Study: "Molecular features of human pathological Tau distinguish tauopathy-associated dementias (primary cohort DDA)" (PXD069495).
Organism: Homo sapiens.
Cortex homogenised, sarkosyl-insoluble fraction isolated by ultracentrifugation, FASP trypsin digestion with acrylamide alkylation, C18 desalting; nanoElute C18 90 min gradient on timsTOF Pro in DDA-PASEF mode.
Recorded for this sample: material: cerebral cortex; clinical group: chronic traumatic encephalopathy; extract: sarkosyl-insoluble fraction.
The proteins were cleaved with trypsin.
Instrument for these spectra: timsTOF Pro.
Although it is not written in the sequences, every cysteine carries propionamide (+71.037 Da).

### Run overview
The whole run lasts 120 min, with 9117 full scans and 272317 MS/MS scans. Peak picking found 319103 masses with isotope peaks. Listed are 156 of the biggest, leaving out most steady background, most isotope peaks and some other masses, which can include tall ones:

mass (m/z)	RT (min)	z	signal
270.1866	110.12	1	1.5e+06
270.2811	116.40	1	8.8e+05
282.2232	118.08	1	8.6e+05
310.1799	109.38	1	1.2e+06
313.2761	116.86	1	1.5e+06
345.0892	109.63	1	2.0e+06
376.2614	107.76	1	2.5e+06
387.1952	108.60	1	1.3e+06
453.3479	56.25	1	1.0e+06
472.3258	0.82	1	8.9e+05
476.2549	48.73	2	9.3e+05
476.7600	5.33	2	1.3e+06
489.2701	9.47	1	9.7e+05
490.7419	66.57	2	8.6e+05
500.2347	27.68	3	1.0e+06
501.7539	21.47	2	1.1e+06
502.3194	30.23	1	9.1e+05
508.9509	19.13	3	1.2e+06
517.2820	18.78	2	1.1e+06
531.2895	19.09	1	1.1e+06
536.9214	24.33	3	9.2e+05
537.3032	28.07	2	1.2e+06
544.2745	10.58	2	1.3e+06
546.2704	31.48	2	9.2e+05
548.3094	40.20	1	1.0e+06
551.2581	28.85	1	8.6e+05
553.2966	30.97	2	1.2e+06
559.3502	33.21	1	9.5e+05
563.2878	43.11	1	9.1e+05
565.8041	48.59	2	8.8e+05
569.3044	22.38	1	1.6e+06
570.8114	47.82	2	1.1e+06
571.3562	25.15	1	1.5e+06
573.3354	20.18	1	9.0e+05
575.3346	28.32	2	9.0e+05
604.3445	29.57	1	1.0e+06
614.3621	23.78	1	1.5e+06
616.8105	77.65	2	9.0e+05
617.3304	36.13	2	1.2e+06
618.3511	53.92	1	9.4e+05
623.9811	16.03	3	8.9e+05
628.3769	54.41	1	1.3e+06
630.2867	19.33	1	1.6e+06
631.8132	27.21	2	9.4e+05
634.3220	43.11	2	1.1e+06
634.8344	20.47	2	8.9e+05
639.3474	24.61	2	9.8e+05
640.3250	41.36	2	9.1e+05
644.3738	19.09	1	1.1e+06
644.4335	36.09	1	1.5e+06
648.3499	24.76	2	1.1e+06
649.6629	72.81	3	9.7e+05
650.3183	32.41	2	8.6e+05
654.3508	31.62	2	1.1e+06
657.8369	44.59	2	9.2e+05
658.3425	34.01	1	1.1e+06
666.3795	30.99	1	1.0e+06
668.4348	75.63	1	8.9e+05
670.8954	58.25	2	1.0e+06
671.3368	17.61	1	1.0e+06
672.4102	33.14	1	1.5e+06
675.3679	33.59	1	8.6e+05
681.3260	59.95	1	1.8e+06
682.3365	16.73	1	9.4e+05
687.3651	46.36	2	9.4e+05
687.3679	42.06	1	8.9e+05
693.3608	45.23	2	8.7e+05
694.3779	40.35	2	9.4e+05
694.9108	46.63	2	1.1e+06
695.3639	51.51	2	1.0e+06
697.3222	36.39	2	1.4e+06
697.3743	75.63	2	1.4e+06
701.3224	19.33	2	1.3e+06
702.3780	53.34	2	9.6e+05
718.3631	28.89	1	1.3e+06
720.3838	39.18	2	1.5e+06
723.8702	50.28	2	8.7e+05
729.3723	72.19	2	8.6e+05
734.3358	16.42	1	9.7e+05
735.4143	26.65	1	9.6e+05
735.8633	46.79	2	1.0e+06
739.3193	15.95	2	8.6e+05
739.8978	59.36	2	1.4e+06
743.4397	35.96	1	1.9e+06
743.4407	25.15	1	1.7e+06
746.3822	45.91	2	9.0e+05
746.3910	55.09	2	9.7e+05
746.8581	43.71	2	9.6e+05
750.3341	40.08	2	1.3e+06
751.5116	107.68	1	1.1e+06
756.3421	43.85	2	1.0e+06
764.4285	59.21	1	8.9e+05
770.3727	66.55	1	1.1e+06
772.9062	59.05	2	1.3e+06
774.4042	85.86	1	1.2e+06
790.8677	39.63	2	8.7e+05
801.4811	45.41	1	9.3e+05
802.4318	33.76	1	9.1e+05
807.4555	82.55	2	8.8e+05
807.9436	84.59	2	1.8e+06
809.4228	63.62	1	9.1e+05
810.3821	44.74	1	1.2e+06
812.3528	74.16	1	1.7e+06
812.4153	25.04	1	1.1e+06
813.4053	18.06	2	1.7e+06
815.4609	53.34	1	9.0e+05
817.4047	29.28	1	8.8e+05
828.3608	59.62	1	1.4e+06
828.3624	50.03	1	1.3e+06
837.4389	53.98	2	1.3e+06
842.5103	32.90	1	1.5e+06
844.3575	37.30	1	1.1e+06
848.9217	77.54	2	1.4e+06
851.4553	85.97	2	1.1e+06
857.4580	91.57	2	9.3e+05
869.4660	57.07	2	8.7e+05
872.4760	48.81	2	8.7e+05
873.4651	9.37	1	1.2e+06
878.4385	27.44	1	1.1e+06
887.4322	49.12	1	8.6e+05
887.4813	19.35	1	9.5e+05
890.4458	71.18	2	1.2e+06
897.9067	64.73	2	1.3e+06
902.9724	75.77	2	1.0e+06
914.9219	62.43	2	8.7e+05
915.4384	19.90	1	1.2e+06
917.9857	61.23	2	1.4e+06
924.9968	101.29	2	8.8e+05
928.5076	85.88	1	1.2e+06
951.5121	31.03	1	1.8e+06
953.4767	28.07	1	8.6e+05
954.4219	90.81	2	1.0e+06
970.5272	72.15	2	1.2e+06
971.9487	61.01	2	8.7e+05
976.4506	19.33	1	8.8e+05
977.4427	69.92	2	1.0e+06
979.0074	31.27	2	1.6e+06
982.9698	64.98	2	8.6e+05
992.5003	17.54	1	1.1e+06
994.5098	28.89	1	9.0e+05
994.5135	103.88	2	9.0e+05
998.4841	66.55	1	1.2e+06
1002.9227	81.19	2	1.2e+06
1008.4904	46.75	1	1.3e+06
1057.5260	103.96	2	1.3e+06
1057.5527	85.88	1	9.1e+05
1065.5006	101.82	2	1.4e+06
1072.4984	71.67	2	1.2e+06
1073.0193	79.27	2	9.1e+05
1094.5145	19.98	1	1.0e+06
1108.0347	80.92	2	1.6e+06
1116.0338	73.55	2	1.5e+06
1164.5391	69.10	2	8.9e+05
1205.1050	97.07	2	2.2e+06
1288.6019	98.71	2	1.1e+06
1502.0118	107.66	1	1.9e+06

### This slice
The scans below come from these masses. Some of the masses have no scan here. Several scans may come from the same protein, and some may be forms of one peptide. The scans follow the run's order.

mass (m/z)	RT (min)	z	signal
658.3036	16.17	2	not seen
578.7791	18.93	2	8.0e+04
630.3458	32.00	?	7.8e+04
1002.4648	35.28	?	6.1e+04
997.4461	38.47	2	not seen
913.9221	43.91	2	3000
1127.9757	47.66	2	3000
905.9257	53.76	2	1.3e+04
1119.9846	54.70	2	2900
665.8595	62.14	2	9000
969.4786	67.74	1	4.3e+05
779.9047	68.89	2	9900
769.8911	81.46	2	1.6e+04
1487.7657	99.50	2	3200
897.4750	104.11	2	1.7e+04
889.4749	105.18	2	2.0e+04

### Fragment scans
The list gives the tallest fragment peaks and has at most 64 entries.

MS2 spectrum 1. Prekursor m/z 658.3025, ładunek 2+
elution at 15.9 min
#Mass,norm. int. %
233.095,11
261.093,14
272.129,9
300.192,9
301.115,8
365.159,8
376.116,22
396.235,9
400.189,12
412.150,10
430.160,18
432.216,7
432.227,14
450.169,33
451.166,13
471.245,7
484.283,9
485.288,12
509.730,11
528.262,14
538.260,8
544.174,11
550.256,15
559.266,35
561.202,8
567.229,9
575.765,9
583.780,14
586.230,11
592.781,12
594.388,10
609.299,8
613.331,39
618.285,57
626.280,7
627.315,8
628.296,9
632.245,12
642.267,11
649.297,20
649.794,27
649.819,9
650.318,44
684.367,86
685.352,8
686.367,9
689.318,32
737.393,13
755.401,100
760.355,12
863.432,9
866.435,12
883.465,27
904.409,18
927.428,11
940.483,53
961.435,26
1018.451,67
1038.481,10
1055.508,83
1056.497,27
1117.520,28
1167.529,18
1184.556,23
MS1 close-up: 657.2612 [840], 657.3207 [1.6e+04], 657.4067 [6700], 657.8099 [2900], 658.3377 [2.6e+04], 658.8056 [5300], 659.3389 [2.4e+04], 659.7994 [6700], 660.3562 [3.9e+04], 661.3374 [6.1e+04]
Ions assigned:
  233.10 a2
  261.09 b2
  301.12 internal DGQ
  376.12 b3
  430.16 internal EDGQ
  484.28 y4
  528.26 y10^2
  544.17 b5-NH3
  561.20 b5
  583.78 y11-H2O^2
  592.78 y11^2
  613.33 y5
  632.25 b6
  649.30 prec-H2O^2
  649.79 prec-NH3^2
  684.37 y6
  737.39 y7-H2O
  755.40 y7
  866.44 y8-NH3
  883.47 y8
  940.48 y9
  1038.48 y10-NH3
  1055.51 y10
  1167.53 y11-NH3
  1184.56 y11
Peptide candidates:
1. MEDGQAAESLHK, very high, 99%
Protein: Neurofibromin (NF1, P21359)

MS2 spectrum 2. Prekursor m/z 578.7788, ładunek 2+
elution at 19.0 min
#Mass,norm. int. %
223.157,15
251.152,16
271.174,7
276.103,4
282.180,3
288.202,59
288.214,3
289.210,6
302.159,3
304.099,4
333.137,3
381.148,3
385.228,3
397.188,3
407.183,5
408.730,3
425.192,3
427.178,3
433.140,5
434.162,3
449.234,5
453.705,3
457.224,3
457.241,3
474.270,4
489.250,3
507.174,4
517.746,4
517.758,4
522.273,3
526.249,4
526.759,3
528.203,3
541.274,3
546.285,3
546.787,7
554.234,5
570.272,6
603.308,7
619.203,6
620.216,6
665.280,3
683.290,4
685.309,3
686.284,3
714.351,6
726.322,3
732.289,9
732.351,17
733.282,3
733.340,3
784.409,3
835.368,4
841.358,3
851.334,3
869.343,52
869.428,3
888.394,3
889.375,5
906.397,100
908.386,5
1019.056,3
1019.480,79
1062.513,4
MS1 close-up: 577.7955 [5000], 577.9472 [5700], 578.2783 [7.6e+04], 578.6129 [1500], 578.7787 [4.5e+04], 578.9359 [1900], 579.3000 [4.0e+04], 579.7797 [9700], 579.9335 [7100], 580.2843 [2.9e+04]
Ions assigned:
  223.16 a2
  251.15 b2
  271.17 y2-NH3
  288.20 y2
  302.16 y5^2
  333.14 b5-H2O^2
  407.18 b3-H2O
  425.19 b3
  433.14 internal CEE
  453.71 y7^2
  457.24 y4-NH3
  474.27 y4
  554.23 b4
  570.27 prec-NH3^2
  603.31 y5
  665.28 b5-H2O
  683.29 b5
  714.35 y6-H2O
  732.35 y6
  851.33 b7-H2O
  869.34 b7
  888.39 y7-H2O
  889.38 y7-NH3
  906.40 y7
  1019.48 y8
Peptide candidates:
1. HLCEEADIR, very high, 99%
Protein: Neurofibromin (NF1, P21359)

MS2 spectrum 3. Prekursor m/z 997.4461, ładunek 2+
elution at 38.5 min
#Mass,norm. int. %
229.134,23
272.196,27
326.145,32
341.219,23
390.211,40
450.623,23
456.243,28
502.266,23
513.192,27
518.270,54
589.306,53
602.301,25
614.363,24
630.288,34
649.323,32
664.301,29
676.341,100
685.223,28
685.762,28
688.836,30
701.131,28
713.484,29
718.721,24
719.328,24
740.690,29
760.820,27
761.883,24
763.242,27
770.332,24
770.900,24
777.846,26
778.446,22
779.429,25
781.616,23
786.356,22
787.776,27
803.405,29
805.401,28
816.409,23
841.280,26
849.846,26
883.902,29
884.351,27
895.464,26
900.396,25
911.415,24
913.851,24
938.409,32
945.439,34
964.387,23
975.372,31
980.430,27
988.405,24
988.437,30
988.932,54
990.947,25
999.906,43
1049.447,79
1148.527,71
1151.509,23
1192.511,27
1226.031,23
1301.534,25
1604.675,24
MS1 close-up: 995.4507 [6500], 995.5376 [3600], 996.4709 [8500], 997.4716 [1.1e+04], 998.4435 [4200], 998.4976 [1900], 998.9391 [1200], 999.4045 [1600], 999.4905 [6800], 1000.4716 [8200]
Ions assigned:
  341.22 b3
  390.21 y4
  456.24 b4
  518.27 y5
  589.31 y6
  602.30 a5
  630.29 b5
  676.34 y7
  760.82 y14-H2O^2
  884.35 y16^2
  945.44 b8
  988.44 prec-H2O^2
  988.93 prec-NH3^2
  1049.45 y10
  1148.53 y11
  1301.53 b11-NH3
  1604.68 b14
Peptide candidates:
1. LLNDCSEVEDESAQTGGR, very high, 99%
Protein: Neurofibromin (NF1, P21359)

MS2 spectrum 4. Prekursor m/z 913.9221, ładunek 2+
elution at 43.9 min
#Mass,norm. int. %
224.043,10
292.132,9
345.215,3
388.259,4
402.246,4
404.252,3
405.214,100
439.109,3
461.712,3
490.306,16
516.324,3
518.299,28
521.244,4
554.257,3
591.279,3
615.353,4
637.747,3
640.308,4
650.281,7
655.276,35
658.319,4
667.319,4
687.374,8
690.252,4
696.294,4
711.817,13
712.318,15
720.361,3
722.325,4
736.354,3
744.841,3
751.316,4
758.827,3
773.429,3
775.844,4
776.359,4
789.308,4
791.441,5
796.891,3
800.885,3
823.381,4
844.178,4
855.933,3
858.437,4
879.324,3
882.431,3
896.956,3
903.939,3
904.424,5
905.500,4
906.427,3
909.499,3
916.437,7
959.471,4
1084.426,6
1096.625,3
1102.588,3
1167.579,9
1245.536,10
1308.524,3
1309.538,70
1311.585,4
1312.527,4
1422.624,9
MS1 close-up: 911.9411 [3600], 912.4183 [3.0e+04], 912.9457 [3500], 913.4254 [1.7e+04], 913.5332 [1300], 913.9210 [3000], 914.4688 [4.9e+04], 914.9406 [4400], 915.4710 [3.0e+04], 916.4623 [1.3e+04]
Ions assigned:
  292.13 internal YQ
  405.21 b3
  490.31 a4
  518.30 b4
  521.24 y4
  615.35 b5
  650.28 y5
  655.28 y11^2
  711.82 y12^2
  712.32 y12^2+i
  775.84 y13^2
  959.47 b8
  1084.43 y9
  1245.54 y11-CH4SO
  1309.54 y11
  1422.62 y12
Peptide candidates:
1. LYQIPQTDM(ox)AECAEK, very high, 99%
Protein: Neurofibromin (NF1, P21359)

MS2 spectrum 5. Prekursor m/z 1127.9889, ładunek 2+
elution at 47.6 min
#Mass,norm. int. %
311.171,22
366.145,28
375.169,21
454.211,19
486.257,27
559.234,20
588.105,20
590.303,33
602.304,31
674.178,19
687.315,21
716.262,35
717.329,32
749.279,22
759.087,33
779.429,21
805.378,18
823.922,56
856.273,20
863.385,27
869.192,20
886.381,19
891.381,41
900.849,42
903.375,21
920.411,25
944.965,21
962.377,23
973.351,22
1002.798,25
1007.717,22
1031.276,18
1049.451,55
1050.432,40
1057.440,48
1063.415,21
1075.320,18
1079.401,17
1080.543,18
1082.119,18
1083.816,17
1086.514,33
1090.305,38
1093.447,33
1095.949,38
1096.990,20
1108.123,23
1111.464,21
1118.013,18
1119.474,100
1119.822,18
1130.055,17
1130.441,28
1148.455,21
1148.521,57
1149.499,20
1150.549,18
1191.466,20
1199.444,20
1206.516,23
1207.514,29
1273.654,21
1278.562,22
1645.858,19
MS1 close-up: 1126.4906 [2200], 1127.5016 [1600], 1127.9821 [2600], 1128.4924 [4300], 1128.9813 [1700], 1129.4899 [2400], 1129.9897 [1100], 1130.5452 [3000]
Relative to scan 3, this peptide measures about 261.09 Da heavier. The peaks in common include scan 3's y10 and y11. Moved by the same mass: that scan's b3 to 602.30 (b5 here), b4 to 717.33 (b6 here), b5 to 891.38 (b7 here), b8 to 1206.52 (b10 here).
Ions assigned:
  311.17 b3-CH4SO
  375.17 b3
  602.30 b5
  717.33 b6
  805.38 y8
  891.38 b7
  903.38 y9-NH3
  920.41 y9
  1049.45 y10
  1119.47 prec-NH3^2
  1148.52 y11
  1206.52 b10
  1207.51 b10+i
Peptide candidates:
1. M(ox)NLLNDCSEVEDESAQTGGR, high, 90%
Protein: Neurofibromin (NF1, P21359)

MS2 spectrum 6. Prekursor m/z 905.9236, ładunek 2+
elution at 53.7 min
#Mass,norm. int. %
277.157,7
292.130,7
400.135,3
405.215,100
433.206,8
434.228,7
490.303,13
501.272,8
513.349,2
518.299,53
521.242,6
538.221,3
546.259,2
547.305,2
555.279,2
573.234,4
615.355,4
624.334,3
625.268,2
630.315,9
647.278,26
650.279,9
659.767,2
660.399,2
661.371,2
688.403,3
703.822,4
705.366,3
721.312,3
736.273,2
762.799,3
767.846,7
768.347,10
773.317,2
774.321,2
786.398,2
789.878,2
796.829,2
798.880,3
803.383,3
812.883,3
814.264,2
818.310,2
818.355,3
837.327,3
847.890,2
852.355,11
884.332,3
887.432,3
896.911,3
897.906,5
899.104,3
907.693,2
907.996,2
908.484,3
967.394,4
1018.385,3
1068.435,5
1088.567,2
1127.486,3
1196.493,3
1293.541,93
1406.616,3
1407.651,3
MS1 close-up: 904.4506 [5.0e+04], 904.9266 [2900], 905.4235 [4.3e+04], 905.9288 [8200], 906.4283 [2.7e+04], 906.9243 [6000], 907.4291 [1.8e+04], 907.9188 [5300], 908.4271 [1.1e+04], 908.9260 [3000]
Compared with scan 4, the neutral mass is about 16.00 Da lighter. The peaks in common include scan 4's b3, b4, b5, y4 and y5. Shifted by that mass, divided by the ion's charge: that scan's y9 to 1068.44, y11 to 1293.54, y11^2 to 647.28, y12 to 1406.62, y12^2 to 703.82.
Ions assigned:
  277.16 b2
  292.13 internal YQ
  405.22 b3
  490.30 a4
  501.27 b4-NH3
  518.30 b4
  521.24 y4
  573.23 internal PQTDM
  615.36 b5
  647.28 y11^2
  650.28 y5
  703.82 y12^2
  721.31 y6
  767.85 y13^2
  768.35 y13^2+i
  852.36 y7
  896.91 prec-H2O^2
  967.39 y8
  1068.44 y9
  1196.49 y10
  1293.54 y11
  1406.62 y12
Peptide candidates:
1. LYQIPQTDMAECAEK, very high, 99%
Protein: Neurofibromin (NF1, P21359)

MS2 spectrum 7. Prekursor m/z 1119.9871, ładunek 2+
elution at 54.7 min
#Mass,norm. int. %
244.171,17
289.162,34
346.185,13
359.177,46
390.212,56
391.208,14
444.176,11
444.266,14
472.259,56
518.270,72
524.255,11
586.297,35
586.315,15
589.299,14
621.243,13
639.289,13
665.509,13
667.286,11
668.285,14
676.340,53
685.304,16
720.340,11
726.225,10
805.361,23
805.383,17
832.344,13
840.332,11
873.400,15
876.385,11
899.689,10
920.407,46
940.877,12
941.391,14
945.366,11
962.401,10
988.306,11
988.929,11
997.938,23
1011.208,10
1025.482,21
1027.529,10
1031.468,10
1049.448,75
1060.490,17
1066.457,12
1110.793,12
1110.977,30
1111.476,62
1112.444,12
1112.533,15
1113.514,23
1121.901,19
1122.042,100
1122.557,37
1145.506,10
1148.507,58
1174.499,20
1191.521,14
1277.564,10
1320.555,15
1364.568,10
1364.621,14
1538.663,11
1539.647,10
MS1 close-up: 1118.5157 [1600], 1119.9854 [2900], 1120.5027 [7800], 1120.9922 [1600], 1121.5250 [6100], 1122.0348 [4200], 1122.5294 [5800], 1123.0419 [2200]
Relative to scan 5, the neutral mass is about 16.00 Da lighter. Shared peaks include that scan's y8, y9, y10 and y11. Moved by the same mass: that scan's b5 to 586.30.
Ions assigned:
  289.16 y3
  359.18 b3
  390.21 y4
  444.27 a4
  472.26 b4
  518.27 y5
  586.30 b5
  589.30 y6
  639.29 y12^2
  676.34 y7
  805.38 y8
  920.41 y9
  945.37 b8-NH3
  962.40 b8
  988.93 y18-NH3^2
  1049.45 y10
  1110.98 prec-H2O^2
  1111.48 prec-NH3^2
  1148.51 y11
  1277.56 y12
  1364.57 y13
  1538.66 y14
Peptide candidates:
1. MNLLNDCSEVEDESAQTGGR, very high, 99%
Protein: Neurofibromin (NF1, P21359)

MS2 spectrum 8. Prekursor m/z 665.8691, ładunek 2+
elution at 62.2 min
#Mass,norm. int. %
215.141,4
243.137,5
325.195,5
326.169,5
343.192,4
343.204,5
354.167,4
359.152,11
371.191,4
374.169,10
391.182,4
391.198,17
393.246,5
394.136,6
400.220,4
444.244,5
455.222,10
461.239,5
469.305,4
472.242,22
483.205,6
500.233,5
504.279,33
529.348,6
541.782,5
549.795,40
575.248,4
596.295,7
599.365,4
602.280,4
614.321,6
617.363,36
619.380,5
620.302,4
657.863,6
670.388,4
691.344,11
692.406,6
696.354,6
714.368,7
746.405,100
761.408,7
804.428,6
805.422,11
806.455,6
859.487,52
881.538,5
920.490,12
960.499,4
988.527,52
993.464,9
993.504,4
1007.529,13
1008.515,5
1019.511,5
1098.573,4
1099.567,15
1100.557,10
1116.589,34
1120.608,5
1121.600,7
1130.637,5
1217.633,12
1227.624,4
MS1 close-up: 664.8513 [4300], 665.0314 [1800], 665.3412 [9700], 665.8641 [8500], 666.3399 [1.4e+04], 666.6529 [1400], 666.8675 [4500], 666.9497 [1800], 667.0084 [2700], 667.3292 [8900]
Ions assigned:
  215.14 b2
  326.17 b3-NH3
  343.19 b3
  371.19 internal QEL
  374.17 y3-NH3
  391.20 y3
  444.24 a4
  455.22 b4-NH3
  469.31 internal LEIL
  472.24 b4
  500.23 internal QELE
  504.28 y4
  549.80 y9-H2O^2
  617.36 y5
  696.35 b6-H2O
  714.37 b6
  746.41 y6
  859.49 y7
  988.53 y8
  1098.57 y9-H2O
  1099.57 y9-NH3
  1116.59 y9
  1217.63 y10
Peptide candidates:
1. LTQELEILTDR, very high, 99%
Protein: Guanylate cyclase soluble subunit beta-1 (GUCY1B1, Q02153)

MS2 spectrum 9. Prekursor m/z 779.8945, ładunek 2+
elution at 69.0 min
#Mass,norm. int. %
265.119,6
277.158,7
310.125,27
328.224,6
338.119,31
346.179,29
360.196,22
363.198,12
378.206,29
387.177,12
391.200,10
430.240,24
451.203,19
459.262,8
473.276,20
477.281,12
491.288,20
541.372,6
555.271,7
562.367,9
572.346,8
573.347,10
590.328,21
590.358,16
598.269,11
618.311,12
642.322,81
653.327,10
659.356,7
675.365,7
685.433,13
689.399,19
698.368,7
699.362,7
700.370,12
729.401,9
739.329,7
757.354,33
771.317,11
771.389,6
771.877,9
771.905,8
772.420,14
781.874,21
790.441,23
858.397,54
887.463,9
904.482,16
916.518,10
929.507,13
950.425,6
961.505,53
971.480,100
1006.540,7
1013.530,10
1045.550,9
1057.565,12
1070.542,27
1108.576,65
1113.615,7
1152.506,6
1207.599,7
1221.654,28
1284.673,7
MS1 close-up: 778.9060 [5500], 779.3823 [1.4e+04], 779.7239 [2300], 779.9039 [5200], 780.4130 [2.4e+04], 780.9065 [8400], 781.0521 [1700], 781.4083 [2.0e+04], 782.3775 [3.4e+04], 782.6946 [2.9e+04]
Ions assigned:
  310.13 a2
  338.12 b2
  346.18 y3-NH3
  363.20 y3
  451.20 b3
  459.26 y4-NH3
  590.33 y5
  598.27 b4
  689.40 y6
  698.37 y12^2
  771.39 prec-NH3^2
  772.42 y7-H2O
  790.44 y7
  887.46 y8-NH3
  904.48 y8
  961.51 y9
  1108.58 y10
  1221.65 y11
Peptide candidates:
1. YCLFGNTVNLTSR, very high, 99%
Protein: Guanylate cyclase soluble subunit beta-1 (GUCY1B1, Q02153)

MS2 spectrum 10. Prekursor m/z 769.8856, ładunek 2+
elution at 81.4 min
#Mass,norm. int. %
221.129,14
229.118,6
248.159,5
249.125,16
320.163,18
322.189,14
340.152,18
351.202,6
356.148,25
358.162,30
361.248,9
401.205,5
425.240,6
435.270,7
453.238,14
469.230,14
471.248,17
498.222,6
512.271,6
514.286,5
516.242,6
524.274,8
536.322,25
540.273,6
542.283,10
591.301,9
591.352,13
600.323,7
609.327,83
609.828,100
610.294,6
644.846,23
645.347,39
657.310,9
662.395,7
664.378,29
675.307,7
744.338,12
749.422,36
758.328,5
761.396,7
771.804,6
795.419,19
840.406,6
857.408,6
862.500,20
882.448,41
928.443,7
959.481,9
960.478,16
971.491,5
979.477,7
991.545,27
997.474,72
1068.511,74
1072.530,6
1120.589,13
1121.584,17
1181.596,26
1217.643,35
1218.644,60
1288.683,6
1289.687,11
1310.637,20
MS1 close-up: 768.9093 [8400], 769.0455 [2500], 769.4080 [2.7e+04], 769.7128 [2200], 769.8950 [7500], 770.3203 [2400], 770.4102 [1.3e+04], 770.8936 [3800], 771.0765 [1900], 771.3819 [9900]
Ions assigned:
  229.12 b2
  322.19 y2
  340.15 b3-H2O
  358.16 b3
  435.27 y3
  453.24 b4-H2O
  471.25 b4
  514.29 a5
  524.27 b5-H2O
  536.32 y4
  542.28 b5
  591.30 y10^2
  657.31 b6
  664.38 y5
  744.34 b7
  795.42 y6
  882.45 y7
  997.47 y8
  1068.51 y9
  1181.60 y10
  1310.64 y11
Peptide candidates:
1. EVELADSMQTLFR, very high, 99%
Protein: Neurofibromin (NF1, P21359)
Looks chimeric with: TFAPEEISAMVLTK (2+), giving y2 248.16, b2 249.13, y5 591.35, y7 749.42, y8 862.50, y9 991.55, y10 1120.59, y11 1217.64, y12 1288.68

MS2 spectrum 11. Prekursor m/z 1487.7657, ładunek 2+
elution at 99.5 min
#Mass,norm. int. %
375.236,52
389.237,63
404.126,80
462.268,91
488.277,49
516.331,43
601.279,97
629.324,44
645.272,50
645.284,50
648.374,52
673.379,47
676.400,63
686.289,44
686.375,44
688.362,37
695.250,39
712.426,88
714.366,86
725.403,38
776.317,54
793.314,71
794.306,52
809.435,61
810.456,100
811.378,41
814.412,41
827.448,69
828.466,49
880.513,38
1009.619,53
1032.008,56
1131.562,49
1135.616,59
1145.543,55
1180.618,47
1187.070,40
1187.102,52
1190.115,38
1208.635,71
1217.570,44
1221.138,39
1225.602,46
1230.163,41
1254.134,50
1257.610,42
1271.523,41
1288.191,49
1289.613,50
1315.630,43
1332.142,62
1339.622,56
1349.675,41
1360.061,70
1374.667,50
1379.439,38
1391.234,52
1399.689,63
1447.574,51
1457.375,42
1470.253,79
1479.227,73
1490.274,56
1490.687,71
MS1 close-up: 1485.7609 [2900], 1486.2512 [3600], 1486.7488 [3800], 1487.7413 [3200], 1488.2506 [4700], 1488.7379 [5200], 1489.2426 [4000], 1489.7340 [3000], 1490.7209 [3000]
Ions assigned:
  462.27 y4
  676.40 y6
  793.31 b7-NH3
  1332.14 y24-NH3^2
  1479.23 prec-NH3^2
Peptide candidates:
1. FFDSQGQVLLTDTNTQFVEQTIAIMK, low, 60%
2. STGGPPGSGPLPGPPSLSSGSGSRELLGAELR, very low, 15%
Protein: Neurofibromin (NF1, P21359), if the peptide is right

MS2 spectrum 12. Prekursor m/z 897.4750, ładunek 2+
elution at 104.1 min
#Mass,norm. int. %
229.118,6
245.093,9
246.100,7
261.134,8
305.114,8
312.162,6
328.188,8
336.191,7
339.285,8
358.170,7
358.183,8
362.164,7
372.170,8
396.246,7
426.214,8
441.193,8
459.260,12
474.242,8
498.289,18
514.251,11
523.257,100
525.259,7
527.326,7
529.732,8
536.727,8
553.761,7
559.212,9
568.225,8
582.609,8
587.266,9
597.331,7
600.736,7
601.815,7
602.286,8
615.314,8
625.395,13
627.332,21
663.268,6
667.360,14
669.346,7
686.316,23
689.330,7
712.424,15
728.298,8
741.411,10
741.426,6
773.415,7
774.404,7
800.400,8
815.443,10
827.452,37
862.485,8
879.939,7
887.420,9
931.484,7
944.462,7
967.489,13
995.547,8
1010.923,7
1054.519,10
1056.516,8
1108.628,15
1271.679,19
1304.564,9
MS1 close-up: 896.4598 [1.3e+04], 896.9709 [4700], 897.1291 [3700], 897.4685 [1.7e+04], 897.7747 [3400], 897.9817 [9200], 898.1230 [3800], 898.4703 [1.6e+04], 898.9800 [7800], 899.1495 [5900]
Ions assigned:
  229.12 b2
  245.09 internal PM(ox)
  328.19 b3
  426.21 y3
  459.26 y4-CH4SO
  498.29 b5
  523.26 y4
  627.33 b6
  686.32 y5
  689.33 internal PALYPM(ox)
  827.45 b8
  967.49 y8
  995.55 b10
  1054.52 y9
  1108.63 b11
  1271.68 b12
Peptide candidates:
1. DLVGLELSPALYPM(ox)LF, high, 90%
2. DLVGLELSPALYP(ox)MLF, very low, 5%
Protein: Neurofibromin (NF1, P21359)

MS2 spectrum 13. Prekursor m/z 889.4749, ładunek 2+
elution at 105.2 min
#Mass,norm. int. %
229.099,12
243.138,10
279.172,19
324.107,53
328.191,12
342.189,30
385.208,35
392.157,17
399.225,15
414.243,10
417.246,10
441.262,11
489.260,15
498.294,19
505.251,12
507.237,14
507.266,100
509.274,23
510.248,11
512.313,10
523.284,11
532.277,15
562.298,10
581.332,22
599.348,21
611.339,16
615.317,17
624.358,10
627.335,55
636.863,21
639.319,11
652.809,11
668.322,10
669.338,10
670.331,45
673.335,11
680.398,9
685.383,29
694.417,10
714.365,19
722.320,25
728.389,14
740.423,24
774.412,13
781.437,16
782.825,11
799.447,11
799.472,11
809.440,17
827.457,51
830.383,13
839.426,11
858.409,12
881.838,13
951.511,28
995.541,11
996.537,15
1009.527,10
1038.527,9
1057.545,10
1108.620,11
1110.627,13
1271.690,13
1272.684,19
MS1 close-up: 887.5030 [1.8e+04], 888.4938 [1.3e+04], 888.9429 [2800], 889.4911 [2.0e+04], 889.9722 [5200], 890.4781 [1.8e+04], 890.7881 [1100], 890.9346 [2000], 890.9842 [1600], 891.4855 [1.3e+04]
Relative to scan 12, the neutral mass is about 16.00 Da lighter. The peaks in common include that scan's b3, b5, b6, b8, b10, b11 and b12. Moved by the same mass: that scan's y4 to 507.27, y5 to 670.33, y9 to 1038.53.
Ions assigned:
  279.17 y2
  328.19 b3
  342.19 internal PML
  385.21 b4
  399.23 internal VGLE
  498.29 b5
  505.25 internal LYPM
  507.27 y4
  627.34 b6
  670.33 y5
  673.34 internal PALYPM
  740.42 b7
  809.44 b8-H2O
  827.46 b8
  951.51 y8
  995.54 b10
  1038.53 y9
  1108.62 b11
  1271.69 b12
  1272.68 b12+i
Peptide candidates:
1. DLVGLELSPALYPMLF, very high, 99%
Protein: Neurofibromin (NF1, P21359)

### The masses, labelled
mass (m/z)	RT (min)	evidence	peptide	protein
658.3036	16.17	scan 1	MEDGQAAESLHK	NF1
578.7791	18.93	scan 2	HLCEEADIR	NF1
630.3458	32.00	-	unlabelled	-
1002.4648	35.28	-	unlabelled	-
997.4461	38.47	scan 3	LLNDCSEVEDESAQTGGR	NF1
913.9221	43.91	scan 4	LYQIPQTDM(ox)AECAEK	NF1
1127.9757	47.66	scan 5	M(ox)NLLNDCSEVEDESAQTGGR	NF1
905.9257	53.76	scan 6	LYQIPQTDMAECAEK	NF1
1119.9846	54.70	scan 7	MNLLNDCSEVEDESAQTGGR	NF1
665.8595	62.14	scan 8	LTQELEILTDR	GUCY1B1
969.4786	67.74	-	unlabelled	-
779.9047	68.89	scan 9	YCLFGNTVNLTSR	GUCY1B1
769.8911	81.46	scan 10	EVELADSMQTLFR	NF1
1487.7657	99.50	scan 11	FFDSQGQVLLTDTNTQFVEQTIAIMK (uncertain)	NF1, if the peptide is right
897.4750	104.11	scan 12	DLVGLELSPALYPM(ox)LF (site uncertain)	NF1
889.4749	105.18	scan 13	DLVGLELSPALYPMLF	NF1

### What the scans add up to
- Scans 1, 2, 3, 4, 5, 6, 7, 10, 12 and 13: 7 peptides of Neurofibromin (NF1, P21359). These scans cover residues 234-248, 712-720, 799-810, 919-934, 1111-1130 and 1264-1276 of its 2839 residues. Scan 11 may belong here too.
- Scans 8 and 9: 2 peptides of Guanylate cyclase soluble subunit beta-1 (GUCY1B1, Q02153). These scans cover residues 365-375 and 540-552 of its 619 residues.